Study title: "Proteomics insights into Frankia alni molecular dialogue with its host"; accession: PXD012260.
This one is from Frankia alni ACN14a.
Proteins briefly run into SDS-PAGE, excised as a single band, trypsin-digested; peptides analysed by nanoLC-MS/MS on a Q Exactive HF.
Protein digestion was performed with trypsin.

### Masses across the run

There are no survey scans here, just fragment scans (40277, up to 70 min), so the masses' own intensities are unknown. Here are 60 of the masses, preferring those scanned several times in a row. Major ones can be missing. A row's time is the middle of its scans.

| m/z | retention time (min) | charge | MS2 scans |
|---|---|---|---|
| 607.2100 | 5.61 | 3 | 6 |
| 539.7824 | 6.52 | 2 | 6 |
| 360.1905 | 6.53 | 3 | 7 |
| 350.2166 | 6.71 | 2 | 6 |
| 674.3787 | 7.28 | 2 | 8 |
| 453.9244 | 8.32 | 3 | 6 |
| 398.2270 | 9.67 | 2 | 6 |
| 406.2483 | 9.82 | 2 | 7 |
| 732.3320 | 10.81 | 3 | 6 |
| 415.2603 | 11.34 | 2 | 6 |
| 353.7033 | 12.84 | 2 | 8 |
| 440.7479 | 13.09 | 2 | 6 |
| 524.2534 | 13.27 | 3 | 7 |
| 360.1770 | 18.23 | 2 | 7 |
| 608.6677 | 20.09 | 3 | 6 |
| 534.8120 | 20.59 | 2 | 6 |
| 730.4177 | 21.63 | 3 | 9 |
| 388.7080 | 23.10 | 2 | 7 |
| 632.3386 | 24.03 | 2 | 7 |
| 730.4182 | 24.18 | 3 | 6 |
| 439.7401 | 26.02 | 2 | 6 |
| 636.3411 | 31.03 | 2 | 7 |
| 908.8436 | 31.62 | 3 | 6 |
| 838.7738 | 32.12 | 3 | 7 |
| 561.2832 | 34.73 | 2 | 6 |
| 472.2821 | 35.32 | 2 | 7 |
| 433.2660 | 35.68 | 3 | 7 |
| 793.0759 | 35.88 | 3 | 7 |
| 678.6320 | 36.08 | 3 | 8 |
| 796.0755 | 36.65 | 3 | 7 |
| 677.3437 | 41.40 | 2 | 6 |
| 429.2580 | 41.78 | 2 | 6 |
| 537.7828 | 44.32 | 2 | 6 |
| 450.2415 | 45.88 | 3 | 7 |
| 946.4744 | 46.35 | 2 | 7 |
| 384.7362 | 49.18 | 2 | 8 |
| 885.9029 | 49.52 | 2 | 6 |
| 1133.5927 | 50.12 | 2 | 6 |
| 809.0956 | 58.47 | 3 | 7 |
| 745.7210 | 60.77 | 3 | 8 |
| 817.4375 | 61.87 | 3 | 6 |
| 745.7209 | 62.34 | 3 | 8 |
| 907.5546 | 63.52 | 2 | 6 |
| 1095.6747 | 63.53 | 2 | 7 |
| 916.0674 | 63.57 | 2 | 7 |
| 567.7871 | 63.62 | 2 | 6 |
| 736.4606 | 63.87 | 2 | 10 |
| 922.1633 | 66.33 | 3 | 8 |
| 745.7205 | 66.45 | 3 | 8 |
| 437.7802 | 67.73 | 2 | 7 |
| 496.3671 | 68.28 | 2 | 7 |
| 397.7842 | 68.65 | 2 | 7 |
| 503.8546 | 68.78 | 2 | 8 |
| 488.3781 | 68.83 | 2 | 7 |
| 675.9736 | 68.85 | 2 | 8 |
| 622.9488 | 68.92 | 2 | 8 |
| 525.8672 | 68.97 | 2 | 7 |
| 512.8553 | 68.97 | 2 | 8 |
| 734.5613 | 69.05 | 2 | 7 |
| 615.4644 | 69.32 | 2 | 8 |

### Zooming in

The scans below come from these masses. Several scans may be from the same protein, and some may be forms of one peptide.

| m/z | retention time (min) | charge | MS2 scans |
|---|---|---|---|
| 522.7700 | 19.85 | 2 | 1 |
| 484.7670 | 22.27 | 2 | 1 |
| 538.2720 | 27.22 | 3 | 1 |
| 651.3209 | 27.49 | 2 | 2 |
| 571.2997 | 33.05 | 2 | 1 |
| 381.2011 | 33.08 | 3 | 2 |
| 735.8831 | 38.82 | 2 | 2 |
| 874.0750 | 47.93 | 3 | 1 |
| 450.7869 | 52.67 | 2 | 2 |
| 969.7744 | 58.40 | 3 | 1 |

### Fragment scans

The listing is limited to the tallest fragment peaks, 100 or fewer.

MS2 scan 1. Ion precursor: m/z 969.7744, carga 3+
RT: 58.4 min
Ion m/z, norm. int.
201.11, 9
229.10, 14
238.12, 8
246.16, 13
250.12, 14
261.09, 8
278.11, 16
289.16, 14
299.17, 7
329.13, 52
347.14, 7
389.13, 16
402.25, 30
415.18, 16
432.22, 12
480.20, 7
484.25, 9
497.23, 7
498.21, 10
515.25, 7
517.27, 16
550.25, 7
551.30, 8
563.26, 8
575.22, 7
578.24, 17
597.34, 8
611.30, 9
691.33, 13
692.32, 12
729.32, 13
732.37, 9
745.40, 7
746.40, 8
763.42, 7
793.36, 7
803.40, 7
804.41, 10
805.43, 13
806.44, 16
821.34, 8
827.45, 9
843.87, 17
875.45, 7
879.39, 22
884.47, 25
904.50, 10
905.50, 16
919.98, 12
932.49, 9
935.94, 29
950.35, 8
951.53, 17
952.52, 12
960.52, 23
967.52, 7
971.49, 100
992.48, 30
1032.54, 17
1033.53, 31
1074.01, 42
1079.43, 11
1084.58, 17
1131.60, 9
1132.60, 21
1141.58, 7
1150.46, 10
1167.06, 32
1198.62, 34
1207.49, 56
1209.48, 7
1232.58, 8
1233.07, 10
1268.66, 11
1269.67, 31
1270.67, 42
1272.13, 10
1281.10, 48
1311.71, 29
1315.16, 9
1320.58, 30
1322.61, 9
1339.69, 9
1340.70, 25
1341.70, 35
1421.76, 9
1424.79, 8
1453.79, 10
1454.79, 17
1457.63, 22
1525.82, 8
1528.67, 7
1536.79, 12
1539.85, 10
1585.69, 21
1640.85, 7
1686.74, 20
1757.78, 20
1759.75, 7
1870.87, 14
Assignment: VSC[+57.0215]PMWYILATGAHLGAEEEEMGEAR (99%)
Protein: AB hydrolase-1 domain-containing protein (FRAAL2568, Q0RMN2)
Interpreted peaks: 246.16 is y2, 432.22 is y4, 563.26 is y5, 821.34 is y7, 1079.43 is y9, 1150.46 is y10, 1207.49 is y11, 1320.58 is y12, 1457.63 is y13, 729.32 is y13++, 1528.67 is y14, 1585.69 is y15, 1686.74 is y16, 843.87 is y16++, 1757.78 is y17, 879.39 is y17++, 1870.87 is y18, 935.94 is y18++, 992.48 is y19++, 1074.01 is y20++, 1167.06 is y21++, 1232.58 is y22++, 1281.10 is y23++, 347.14 is b3, 1322.61 is b11, 329.13 is b3-H2O, 389.13 is internal C[+57.0215]PM, 415.18 is internal PMW, 578.24 is internal PMWY, 691.33 is internal PMWYI, 804.41 is internal PMWYIL

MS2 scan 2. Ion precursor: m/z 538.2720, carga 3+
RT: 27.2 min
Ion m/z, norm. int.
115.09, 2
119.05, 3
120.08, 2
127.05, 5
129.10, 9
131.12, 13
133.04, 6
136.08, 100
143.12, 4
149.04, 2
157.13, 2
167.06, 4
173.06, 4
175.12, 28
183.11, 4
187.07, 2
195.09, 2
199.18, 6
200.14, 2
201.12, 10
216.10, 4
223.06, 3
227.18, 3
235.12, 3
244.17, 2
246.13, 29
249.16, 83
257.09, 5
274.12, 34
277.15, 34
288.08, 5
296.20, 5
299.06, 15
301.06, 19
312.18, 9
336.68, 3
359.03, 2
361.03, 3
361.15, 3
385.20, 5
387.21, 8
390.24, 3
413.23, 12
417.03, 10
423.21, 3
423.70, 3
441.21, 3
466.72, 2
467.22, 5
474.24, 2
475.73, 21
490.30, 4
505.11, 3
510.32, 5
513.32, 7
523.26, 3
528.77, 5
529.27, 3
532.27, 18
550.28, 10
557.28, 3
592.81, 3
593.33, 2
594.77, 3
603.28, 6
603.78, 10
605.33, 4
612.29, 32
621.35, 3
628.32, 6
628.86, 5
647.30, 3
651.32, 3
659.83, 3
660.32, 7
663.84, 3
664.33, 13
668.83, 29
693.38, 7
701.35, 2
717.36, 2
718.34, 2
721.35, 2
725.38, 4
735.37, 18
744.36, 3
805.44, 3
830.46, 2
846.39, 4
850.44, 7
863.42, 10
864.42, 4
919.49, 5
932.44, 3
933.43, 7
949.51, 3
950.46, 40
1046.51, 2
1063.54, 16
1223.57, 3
Assignment: YLLC[+57.0215]ISQANHTHR (99%)
Protein: Oxidoreductase (FRAAL4380, Q0RHK4)
Interpreted peaks: 175.12 is y1, 312.18 is y2, 413.23 is y3, 550.28 is y4, 664.33 is y5, 735.37 is y6, 863.42 is y7, 950.46 is y8, 475.73 is y8++, 532.27 is y9++, 1223.57 is y10, 612.29 is y10++, 668.83 is y11++, 725.38 is y12++, 277.15 is b2, 390.24 is b3, 651.32 is b11++, 647.30 is y5-NH3, 717.36 is y6-H2O, 718.34 is y6-NH3, 846.39 is y7-NH3, 423.21 is y7-H2O++, 423.70 is y7-NH3++, 933.43 is y8-NH3, 466.72 is y8-H2O++, 467.22 is y8-NH3++, 523.26 is y9-H2O++, 603.28 is y10-H2O++, 603.78 is y10-NH3++, 659.83 is y11-H2O++, 660.32 is y11-NH3++, 1046.51 is b9-NH3, 249.16 is a2, 183.11 is internal IS-H2O, 199.18 is internal LL-CO, 201.12 is internal IS, 216.10 is internal SQ, 227.18 is internal LL, 246.13 is internal LC[+57.0215]-CO, 274.12 is internal LC[+57.0215], 361.15 is internal C[+57.0215]IS, 387.21 is internal LLC[+57.0215], 474.24 is internal LC[+57.0215]IS, 133.04 is Imm-C(cam), 136.08 is Imm-Y

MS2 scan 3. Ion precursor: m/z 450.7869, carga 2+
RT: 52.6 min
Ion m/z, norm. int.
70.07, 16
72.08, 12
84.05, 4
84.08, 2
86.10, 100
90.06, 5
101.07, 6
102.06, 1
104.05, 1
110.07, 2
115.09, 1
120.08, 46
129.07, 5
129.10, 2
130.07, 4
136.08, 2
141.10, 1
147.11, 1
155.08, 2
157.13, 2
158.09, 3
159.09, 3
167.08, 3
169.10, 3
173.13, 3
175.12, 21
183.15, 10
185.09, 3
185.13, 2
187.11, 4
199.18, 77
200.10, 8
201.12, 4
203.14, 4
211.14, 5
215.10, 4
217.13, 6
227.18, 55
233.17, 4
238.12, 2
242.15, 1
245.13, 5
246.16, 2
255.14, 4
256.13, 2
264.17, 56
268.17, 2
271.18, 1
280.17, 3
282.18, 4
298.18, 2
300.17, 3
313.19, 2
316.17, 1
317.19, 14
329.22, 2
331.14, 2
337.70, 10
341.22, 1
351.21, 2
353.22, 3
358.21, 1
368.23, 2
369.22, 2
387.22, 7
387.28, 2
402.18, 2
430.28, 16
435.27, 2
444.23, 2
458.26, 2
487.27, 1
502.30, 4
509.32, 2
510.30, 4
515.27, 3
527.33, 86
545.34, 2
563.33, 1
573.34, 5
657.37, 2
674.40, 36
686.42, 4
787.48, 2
Assignment: LLFPIAAR (99%)
Protein: AB hydrolase-1 domain-containing protein (FRAAL2568, Q0RMN2)
Interpreted peaks: 175.12 is y1, 246.16 is y2, 317.19 is y3, 430.28 is y4, 527.33 is y5, 264.17 is y5++, 674.40 is y6, 337.70 is y6++, 787.48 is y7, 227.18 is b2, 158.09 is y1-NH3, 300.17 is y3-NH3, 510.30 is y5-NH3, 657.37 is y6-NH3, 199.18 is a2, 157.13 is internal IA-CO, 183.15 is internal PI-CO, 185.13 is internal IA, 211.14 is internal PI, 217.13 is internal FP-CO, 245.13 is internal FP, 282.18 is internal PIA, 353.22 is internal PIAA, 358.21 is internal LFP, 70.07 is Imm-P, 86.10 is Imm-L/I, 120.08 is Imm-F

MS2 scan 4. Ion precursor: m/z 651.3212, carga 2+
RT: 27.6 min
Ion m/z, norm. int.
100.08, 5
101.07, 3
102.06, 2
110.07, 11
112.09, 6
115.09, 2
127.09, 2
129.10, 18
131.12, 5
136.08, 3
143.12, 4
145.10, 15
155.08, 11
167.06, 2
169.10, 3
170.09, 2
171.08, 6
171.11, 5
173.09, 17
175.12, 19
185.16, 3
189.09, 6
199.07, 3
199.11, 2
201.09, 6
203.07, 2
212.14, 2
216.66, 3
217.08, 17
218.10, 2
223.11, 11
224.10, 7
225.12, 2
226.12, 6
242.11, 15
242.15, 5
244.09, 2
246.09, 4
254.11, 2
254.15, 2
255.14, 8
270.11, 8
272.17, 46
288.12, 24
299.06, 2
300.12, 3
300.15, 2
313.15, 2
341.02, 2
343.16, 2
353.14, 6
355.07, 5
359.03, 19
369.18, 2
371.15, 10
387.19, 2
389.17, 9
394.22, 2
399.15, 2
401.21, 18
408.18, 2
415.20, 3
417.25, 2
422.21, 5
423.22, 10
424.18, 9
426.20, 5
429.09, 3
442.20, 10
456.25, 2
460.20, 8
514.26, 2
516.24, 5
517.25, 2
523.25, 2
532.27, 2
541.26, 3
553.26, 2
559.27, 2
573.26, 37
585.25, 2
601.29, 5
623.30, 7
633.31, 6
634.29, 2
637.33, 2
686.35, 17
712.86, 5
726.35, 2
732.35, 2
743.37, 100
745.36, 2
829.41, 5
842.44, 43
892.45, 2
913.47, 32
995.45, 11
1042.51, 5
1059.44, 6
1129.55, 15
Assignment: ATSEAVGLGDEPR (99%)
Protein: Uncharacterized protein (FRAAL1335, Q0RR28)
Interpreted peaks: 175.12 is y1, 272.17 is y2, 401.21 is y3, 516.24 is y4, 573.26 is y5, 686.35 is y6, 743.37 is y7, 842.44 is y8, 913.47 is y9, 1042.51 is y10, 1129.55 is y11, 173.09 is b2, 389.17 is b4, 460.20 is b5, 559.27 is b6, 255.14 is y2-NH3, 726.35 is y7-NH3, 155.08 is b2-H2O, 242.11 is b3-H2O, 371.15 is b4-H2O, 442.20 is b5-H2O, 541.26 is b6-H2O, 145.10 is a2, 143.12 is internal AV-CO, 171.08 is internal TS-H2O, 171.11 is internal AV, 189.09 is internal TS, 199.07 is internal SE-H2O, 201.09 is internal EA, 217.08 is internal SE, 270.11 is internal SEA-H2O, 288.12 is internal SEA, 300.15 is internal EAV, 343.16 is internal GLGD, 387.19 is internal SEAV, 399.15 is internal GDEP, 102.06 is Imm-E, 112.09 is Imm-R-NH3

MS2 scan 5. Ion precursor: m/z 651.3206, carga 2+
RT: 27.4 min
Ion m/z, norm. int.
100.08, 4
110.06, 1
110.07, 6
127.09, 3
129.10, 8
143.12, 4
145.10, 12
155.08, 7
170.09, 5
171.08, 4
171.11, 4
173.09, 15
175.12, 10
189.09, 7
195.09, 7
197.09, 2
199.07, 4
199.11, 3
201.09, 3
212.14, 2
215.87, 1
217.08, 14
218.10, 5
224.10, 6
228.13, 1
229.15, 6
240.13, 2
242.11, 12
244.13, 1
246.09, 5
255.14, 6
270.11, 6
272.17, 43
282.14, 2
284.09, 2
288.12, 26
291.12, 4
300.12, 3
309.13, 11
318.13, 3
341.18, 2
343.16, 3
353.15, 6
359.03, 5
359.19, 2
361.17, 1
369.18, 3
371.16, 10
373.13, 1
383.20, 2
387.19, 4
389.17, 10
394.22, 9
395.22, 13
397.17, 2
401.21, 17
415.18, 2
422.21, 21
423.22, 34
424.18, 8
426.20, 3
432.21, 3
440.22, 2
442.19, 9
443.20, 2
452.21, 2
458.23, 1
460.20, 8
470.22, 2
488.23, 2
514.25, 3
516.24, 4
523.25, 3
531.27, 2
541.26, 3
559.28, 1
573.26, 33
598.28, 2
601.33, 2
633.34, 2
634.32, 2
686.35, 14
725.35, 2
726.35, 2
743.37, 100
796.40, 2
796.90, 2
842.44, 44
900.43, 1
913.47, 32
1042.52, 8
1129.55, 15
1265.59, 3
Same precursor as scan 4 and at about the same time. Shared peaks include scan 4's y4, y5, y6, y7, y8, y9, y10 and y11.
Assignment: ATSEAVGLGDEPR (99%)
Protein: Uncharacterized protein (FRAAL1335, Q0RR28)
Interpreted peaks: 175.12 is y1, 272.17 is y2, 401.21 is y3, 516.24 is y4, 573.26 is y5, 686.35 is y6, 743.37 is y7, 842.44 is y8, 913.47 is y9, 1042.52 is y10, 1129.55 is y11, 173.09 is b2, 389.17 is b4, 460.20 is b5, 559.28 is b6, 255.14 is y2-NH3, 383.20 is y3-H2O, 155.08 is b2-H2O, 242.11 is b3-H2O, 371.16 is b4-H2O, 442.19 is b5-H2O, 541.26 is b6-H2O, 598.28 is b7-H2O, 145.10 is a2, 361.17 is a4, 432.21 is a5, 531.27 is a6, 143.12 is internal AV-CO, 171.08 is internal TS-H2O, 171.11 is internal AV, 189.09 is internal TS, 199.07 is internal SE-H2O, 201.09 is internal EA, 217.08 is internal SE, 228.13 is internal AVG, 270.11 is internal SEA-H2O, 288.12 is internal SEA, 300.12 is internal TSE-H2O, 318.13 is internal TSE, 343.16 is internal GLGD, 387.19 is internal SEAV, 415.18 is internal LGDE

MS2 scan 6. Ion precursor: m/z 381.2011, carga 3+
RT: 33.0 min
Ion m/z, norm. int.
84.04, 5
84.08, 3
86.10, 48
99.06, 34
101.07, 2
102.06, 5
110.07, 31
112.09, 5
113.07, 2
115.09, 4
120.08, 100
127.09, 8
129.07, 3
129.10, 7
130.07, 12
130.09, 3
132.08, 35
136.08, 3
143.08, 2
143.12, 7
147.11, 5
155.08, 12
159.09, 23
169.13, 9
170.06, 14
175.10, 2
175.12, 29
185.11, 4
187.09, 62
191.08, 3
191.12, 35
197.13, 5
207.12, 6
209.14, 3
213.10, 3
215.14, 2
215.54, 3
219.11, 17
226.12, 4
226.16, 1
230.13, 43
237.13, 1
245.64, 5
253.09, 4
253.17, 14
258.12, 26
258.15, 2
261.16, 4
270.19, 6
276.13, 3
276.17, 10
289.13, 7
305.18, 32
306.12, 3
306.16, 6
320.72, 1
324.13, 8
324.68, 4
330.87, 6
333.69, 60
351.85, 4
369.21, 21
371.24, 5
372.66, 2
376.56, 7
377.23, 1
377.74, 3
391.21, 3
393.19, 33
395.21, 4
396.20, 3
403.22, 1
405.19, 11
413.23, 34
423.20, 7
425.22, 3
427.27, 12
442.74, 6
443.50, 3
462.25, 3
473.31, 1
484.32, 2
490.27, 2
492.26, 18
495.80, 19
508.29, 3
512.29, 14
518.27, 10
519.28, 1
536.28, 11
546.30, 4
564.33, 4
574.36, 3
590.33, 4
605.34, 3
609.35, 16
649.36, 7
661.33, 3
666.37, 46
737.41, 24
Assignment: AWFAGPVHTR (99%)
Protein: Oxidoreductase (FRAAL4380, Q0RHK4)
Interpreted peaks: 175.12 is y1, 276.17 is y2, 413.23 is y3, 207.12 is y3++, 512.29 is y4, 609.35 is y5, 305.18 is y5++, 666.37 is y6, 333.69 is y6++, 737.41 is y7, 369.21 is y7++, 442.74 is y8++, 258.12 is b2, 258.15 is y2-H2O, 396.20 is y3-NH3, 324.68 is y6-H2O++, 230.13 is a2, 101.07 is internal AG-CO, 127.09 is internal GP-CO, 129.07 is internal AG, 155.08 is internal GP, 169.13 is internal PV-CO, 191.12 is internal FA-CO, 197.13 is internal PV, 209.14 is internal VH-CO, 219.11 is internal FA, 226.12 is internal AGP, 237.13 is internal VH, 276.13 is internal FAG, 391.21 is internal GPVH, 110.07 is Imm-H, 112.09 is Imm-R-NH3, 120.08 is Imm-F, 159.09 is Imm-W

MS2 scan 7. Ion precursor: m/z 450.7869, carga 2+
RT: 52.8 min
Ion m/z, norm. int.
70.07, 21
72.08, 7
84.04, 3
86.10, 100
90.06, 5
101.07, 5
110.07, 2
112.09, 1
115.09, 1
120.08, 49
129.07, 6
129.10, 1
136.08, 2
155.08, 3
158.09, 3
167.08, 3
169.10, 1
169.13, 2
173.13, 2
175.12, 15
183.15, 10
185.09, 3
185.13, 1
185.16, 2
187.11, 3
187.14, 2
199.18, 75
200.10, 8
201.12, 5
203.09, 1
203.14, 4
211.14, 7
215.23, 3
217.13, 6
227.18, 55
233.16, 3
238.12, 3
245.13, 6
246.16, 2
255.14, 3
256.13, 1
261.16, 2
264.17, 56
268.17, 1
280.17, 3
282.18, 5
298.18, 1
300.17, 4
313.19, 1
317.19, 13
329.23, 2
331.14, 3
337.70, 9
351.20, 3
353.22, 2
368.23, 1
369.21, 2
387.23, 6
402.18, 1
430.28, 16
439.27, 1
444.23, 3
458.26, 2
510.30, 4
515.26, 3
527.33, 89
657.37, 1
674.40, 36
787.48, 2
The same precursor as scan 3 and at about the same time. Shared peaks include scan 3's y2, y3, y4, y5, y5++, y6, y6++ and y7.
Assignment: LLFPIAAR (99%)
Protein: AB hydrolase-1 domain-containing protein (FRAAL2568, Q0RMN2)
Interpreted peaks: 175.12 is y1, 246.16 is y2, 317.19 is y3, 430.28 is y4, 527.33 is y5, 264.17 is y5++, 674.40 is y6, 337.70 is y6++, 787.48 is y7, 227.18 is b2, 158.09 is y1-NH3, 300.17 is y3-NH3, 510.30 is y5-NH3, 657.37 is y6-NH3, 199.18 is a2, 183.15 is internal PI-CO, 185.13 is internal IA, 211.14 is internal PI, 217.13 is internal FP-CO, 233.16 is internal LF-CO, 245.13 is internal FP, 261.16 is internal LF, 282.18 is internal PIA, 353.22 is internal PIAA, 70.07 is Imm-P, 86.10 is Imm-L/I, 112.09 is Imm-R-NH3, 120.08 is Imm-F

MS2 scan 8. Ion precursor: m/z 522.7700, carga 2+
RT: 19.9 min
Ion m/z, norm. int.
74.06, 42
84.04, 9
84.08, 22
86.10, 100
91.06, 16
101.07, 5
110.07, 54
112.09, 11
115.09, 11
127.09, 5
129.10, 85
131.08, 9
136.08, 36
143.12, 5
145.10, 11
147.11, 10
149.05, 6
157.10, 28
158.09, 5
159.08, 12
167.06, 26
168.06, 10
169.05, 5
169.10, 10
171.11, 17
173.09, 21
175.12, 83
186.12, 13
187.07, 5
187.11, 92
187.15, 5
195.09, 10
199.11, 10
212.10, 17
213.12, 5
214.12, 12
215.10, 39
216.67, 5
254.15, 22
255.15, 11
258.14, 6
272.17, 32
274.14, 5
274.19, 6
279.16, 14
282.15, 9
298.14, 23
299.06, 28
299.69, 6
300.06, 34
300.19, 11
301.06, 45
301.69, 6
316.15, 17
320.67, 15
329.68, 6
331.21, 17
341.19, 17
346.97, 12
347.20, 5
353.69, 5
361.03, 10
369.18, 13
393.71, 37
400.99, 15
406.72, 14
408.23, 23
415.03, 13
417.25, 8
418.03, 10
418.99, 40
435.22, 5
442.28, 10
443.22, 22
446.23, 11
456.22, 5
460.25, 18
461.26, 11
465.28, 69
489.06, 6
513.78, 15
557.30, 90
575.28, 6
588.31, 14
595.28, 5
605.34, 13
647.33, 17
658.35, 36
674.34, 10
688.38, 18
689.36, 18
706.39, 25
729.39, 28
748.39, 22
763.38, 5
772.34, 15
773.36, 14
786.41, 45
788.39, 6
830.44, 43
Assignment: DVTATPSTPR (99%)
Protein: Two-component system response regulator (FRAAL6386, Q0RC20)
Interpreted peaks: 175.12 is y1, 272.17 is y2, 460.25 is y4, 557.30 is y5, 279.16 is y5++, 658.35 is y6, 329.68 is y6++, 729.39 is y7, 830.44 is y8, 215.10 is b2, 316.15 is b3, 773.36 is b8, 158.09 is y1-NH3, 255.15 is y2-NH3, 443.22 is y4-NH3, 320.67 is y6-H2O++, 406.72 is y8-H2O++, 298.14 is b3-H2O, 369.18 is b4-H2O, 187.11 is a2, 274.14 is internal TAT, 74.06 is Imm-T, 112.09 is Imm-R-NH3

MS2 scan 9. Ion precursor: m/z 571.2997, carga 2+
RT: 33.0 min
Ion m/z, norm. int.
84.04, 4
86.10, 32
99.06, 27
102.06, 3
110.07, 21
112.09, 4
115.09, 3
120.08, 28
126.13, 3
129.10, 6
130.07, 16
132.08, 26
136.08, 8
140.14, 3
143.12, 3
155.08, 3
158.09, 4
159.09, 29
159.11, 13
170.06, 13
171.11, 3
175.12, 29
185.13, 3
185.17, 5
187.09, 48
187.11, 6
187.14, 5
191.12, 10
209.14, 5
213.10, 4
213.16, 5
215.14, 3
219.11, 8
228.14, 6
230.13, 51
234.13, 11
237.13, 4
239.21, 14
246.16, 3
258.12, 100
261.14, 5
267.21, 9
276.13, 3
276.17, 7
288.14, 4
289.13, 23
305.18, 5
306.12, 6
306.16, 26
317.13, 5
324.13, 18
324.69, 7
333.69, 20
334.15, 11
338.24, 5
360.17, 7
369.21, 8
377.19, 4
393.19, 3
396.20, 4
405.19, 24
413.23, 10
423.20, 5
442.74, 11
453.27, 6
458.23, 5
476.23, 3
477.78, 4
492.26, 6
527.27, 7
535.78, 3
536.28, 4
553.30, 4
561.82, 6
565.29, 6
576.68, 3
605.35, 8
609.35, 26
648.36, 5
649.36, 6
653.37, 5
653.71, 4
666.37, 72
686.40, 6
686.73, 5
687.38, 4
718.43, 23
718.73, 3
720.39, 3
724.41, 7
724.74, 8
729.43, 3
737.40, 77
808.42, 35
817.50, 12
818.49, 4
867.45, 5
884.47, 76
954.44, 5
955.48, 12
The same neutral mass as scan 6, at another charge and at about the same time. Shared peaks include scan 6's y3, y5, y5++, y6, y6++, y7, y7++ and y8++.
Assignment: AWFAGPVHTR (99%)
Protein: Oxidoreductase (FRAAL4380, Q0RHK4)
Interpreted peaks: 175.12 is y1, 276.17 is y2, 413.23 is y3, 609.35 is y5, 305.18 is y5++, 666.37 is y6, 333.69 is y6++, 737.40 is y7, 369.21 is y7++, 884.47 is y8, 442.74 is y8++, 535.78 is y9++, 258.12 is b2, 405.19 is b3, 476.23 is b4, 158.09 is y1-NH3, 396.20 is y3-NH3, 648.36 is y6-H2O, 867.45 is y8-NH3, 527.27 is y9-NH3++, 230.13 is a2, 155.08 is internal GP, 191.12 is internal FA-CO, 209.14 is internal VH-CO, 219.11 is internal FA, 237.13 is internal VH, 276.13 is internal FAG, 110.07 is Imm-H, 112.09 is Imm-R-NH3, 120.08 is Imm-F, 159.09 is Imm-W

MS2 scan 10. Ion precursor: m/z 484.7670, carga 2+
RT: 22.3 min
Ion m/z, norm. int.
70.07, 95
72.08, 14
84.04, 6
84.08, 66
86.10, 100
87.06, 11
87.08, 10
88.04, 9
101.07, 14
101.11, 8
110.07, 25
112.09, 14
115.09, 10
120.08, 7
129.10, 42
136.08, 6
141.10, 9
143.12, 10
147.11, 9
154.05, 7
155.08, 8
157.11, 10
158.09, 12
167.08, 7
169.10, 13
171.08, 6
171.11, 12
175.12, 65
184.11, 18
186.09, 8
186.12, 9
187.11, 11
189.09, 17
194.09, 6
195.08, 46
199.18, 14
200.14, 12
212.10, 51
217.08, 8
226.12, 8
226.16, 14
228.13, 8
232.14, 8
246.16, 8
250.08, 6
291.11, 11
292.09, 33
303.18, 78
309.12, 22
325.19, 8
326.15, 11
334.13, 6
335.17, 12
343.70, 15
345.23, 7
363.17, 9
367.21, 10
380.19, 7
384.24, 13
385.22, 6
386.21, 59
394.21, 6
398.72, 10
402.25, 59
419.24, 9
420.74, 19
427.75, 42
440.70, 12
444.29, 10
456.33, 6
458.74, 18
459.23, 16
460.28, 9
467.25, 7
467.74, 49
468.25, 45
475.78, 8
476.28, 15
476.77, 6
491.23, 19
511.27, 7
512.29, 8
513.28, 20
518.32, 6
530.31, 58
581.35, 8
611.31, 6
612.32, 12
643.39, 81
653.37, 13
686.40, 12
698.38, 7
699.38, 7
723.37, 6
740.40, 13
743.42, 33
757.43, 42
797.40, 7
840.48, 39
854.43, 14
Assignment: NPNLQVGAR (99%)
Protein: AB hydrolase-1 domain-containing protein (FRAAL2568, Q0RMN2)
Interpreted peaks: 175.12 is y1, 246.16 is y2, 303.18 is y3, 402.25 is y4, 530.31 is y5, 643.39 is y6, 757.43 is y7, 427.75 is y8++, 212.10 is b2, 326.15 is b3, 157.11 is y1-H2O, 158.09 is y1-NH3, 384.24 is y4-H2O, 385.22 is y4-NH3, 513.28 is y5-NH3, 740.40 is y7-NH3, 419.24 is y8-NH3++, 194.09 is b2-H2O, 195.08 is b2-NH3, 309.12 is b3-NH3, 87.06 is a1, 184.11 is a2, 200.14 is internal NL-CO, 228.13 is internal NL, 325.19 is internal PNL, 70.07 is Imm-P, 72.08 is Imm-V, 84.04 is Imm-Q-NH3, 86.10 is Imm-L/I, 101.07 is Imm-Q, 112.09 is Imm-R-NH3

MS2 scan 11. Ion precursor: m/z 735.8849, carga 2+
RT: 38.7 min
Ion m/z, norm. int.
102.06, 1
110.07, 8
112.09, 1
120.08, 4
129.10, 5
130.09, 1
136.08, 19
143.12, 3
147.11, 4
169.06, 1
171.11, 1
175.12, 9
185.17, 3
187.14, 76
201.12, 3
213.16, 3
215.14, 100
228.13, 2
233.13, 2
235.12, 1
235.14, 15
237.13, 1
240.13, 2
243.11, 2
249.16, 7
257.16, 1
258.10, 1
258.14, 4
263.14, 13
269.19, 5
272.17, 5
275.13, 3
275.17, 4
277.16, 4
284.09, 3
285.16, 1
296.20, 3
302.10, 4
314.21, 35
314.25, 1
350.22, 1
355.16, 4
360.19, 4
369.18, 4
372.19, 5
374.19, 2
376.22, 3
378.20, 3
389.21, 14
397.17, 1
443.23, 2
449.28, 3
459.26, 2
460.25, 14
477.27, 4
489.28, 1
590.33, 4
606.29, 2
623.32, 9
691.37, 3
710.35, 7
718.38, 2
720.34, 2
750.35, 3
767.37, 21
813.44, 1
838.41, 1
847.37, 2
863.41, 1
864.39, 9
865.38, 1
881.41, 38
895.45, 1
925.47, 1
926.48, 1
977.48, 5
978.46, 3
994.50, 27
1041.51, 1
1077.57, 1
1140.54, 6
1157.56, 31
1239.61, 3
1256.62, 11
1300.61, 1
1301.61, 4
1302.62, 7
Assignment: TLVYLNGSYANQK (99%)
Protein: AB hydrolase-1 domain-containing protein (FRAAL2568, Q0RMN2)
Interpreted peaks: 147.11 is y1, 275.17 is y2, 389.21 is y3, 460.25 is y4, 623.32 is y5, 710.35 is y6, 767.37 is y7, 881.41 is y8, 994.50 is y9, 1157.56 is y10, 1256.62 is y11, 215.14 is b2, 314.21 is b3, 477.27 is b4, 129.10 is y1-H2O, 130.09 is y1-NH3, 257.16 is y2-H2O, 258.14 is y2-NH3, 372.19 is y3-NH3, 443.23 is y4-NH3, 606.29 is y5-NH3, 750.35 is y7-NH3, 863.41 is y8-H2O, 864.39 is y8-NH3, 977.48 is y9-NH3, 1140.54 is y10-NH3, 1239.61 is y11-NH3, 296.20 is b3-H2O, 459.26 is b4-H2O, 187.14 is a2, 449.28 is a4, 185.17 is internal LV-CO, 213.16 is internal LV, 228.13 is internal LN, 235.14 is internal VY-CO, 243.11 is internal NQ, 249.16 is internal YL-CO, 263.14 is internal VY, 277.16 is internal YL, 285.16 is internal LNG, 376.22 is internal LVY, 136.08 is Imm-Y
Likely co-fragmented peptide: EGDILVHHPYDSFTTSVQR (3+, m/z 734.36): 175.12 is y1, 302.10 is b3, 489.28 is y4, 590.33 is y5, 691.37 is y6, 925.47 is y8

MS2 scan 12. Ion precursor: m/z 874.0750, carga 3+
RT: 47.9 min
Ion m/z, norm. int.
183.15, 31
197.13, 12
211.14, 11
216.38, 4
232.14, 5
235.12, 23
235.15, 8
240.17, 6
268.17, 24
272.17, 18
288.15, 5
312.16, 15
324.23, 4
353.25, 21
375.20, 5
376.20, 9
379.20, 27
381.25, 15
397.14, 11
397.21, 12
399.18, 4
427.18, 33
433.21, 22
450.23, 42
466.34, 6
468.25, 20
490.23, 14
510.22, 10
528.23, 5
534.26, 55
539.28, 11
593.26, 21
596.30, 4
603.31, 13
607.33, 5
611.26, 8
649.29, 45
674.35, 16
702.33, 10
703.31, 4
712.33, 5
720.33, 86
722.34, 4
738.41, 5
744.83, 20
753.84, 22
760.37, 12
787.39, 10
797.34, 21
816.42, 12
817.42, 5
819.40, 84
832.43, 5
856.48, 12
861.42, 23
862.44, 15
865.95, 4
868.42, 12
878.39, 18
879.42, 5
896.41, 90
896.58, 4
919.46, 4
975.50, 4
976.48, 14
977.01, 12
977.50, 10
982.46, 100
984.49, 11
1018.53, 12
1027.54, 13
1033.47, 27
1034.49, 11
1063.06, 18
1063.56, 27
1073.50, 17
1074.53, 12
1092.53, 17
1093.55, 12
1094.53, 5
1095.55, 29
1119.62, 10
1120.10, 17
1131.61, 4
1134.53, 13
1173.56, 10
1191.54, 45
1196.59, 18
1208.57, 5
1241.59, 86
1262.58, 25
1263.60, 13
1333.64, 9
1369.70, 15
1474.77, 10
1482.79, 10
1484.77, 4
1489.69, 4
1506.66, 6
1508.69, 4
Assignment: HPAWTGM[+15.9949]VPVDDTTLYVADTGGSGR picked at isotope +1 (80%); else HPAW[+15.9949]TGMVPVDDTTLYVADTGGSGR picked at isotope +1 (20%)
Localization is not certain.
Protein: AB hydrolase-1 domain-containing protein (FRAAL2568, Q0RMN2)
Interpreted peaks (best match): 232.14 is y2, 376.20 is y4, 433.21 is y5, 534.26 is y6, 649.29 is y7, 720.33 is y8, 819.40 is y9, 982.46 is y10, 1095.55 is y11, 1196.59 is y12, 1241.59 is y24++, 235.12 is b2, 797.34 is b7, 399.18 is b7++, 896.41 is b8, 1092.53 is b10, 712.33 is b13++, 702.33 is y8-H2O, 703.31 is y8-NH3, 288.15 is b3-H2O, 878.39 is b8-H2O, 1074.53 is b10-H2O, 1506.66 is b14-H2O, 753.84 is b14-H2O++, 1034.49 is b19-H2O++, 197.13 is internal VP, 312.16 is internal PVD, 427.18 is internal PVDD, 528.23 is internal PVDDT

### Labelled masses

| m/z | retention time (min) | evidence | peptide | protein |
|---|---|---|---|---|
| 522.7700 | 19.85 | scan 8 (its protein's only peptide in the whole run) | DVTATPSTPR | Two-component system response regulator (Q0RC20) (rests on one peptide) |
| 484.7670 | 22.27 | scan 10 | NPNLQVGAR | AB hydrolase-1 domain-containing protein (Q0RMN2) |
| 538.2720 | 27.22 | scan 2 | YLLC[+57.0215]ISQANHTHR | Oxidoreductase (Q0RHK4) |
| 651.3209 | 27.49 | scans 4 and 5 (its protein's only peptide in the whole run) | ATSEAVGLGDEPR | Uncharacterized protein (Q0RR28) (rests on one peptide) |
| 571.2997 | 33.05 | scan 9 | AWFAGPVHTR | Oxidoreductase (Q0RHK4) |
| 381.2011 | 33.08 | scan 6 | AWFAGPVHTR | Oxidoreductase (Q0RHK4) |
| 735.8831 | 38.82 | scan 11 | TLVYLNGSYANQK | AB hydrolase-1 domain-containing protein (Q0RMN2) |
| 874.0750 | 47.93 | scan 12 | HPAWTGM[+15.9949]VPVDDTTLYVADTGGSGR picked at isotope +1 (site uncertain) | AB hydrolase-1 domain-containing protein (Q0RMN2) |
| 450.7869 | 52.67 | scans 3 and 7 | LLFPIAAR | AB hydrolase-1 domain-containing protein (Q0RMN2) |
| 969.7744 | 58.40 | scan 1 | VSC[+57.0215]PMWYILATGAHLGAEEEEMGEAR | AB hydrolase-1 domain-containing protein (Q0RMN2) |

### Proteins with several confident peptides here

- Scans 1, 3, 7, 10, 11 and 12: 5 peptides of AB hydrolase-1 domain-containing protein (FRAAL2568, Q0RMN2). These scans cover residues 5-42, 150-157, 190-215 and 225-233 of its 265 residues.
- Scans 2, 6 and 9: 2 peptides of Oxidoreductase (FRAAL4380, Q0RHK4). These scans cover residues 48-60 and 115-124 of its 163 residues.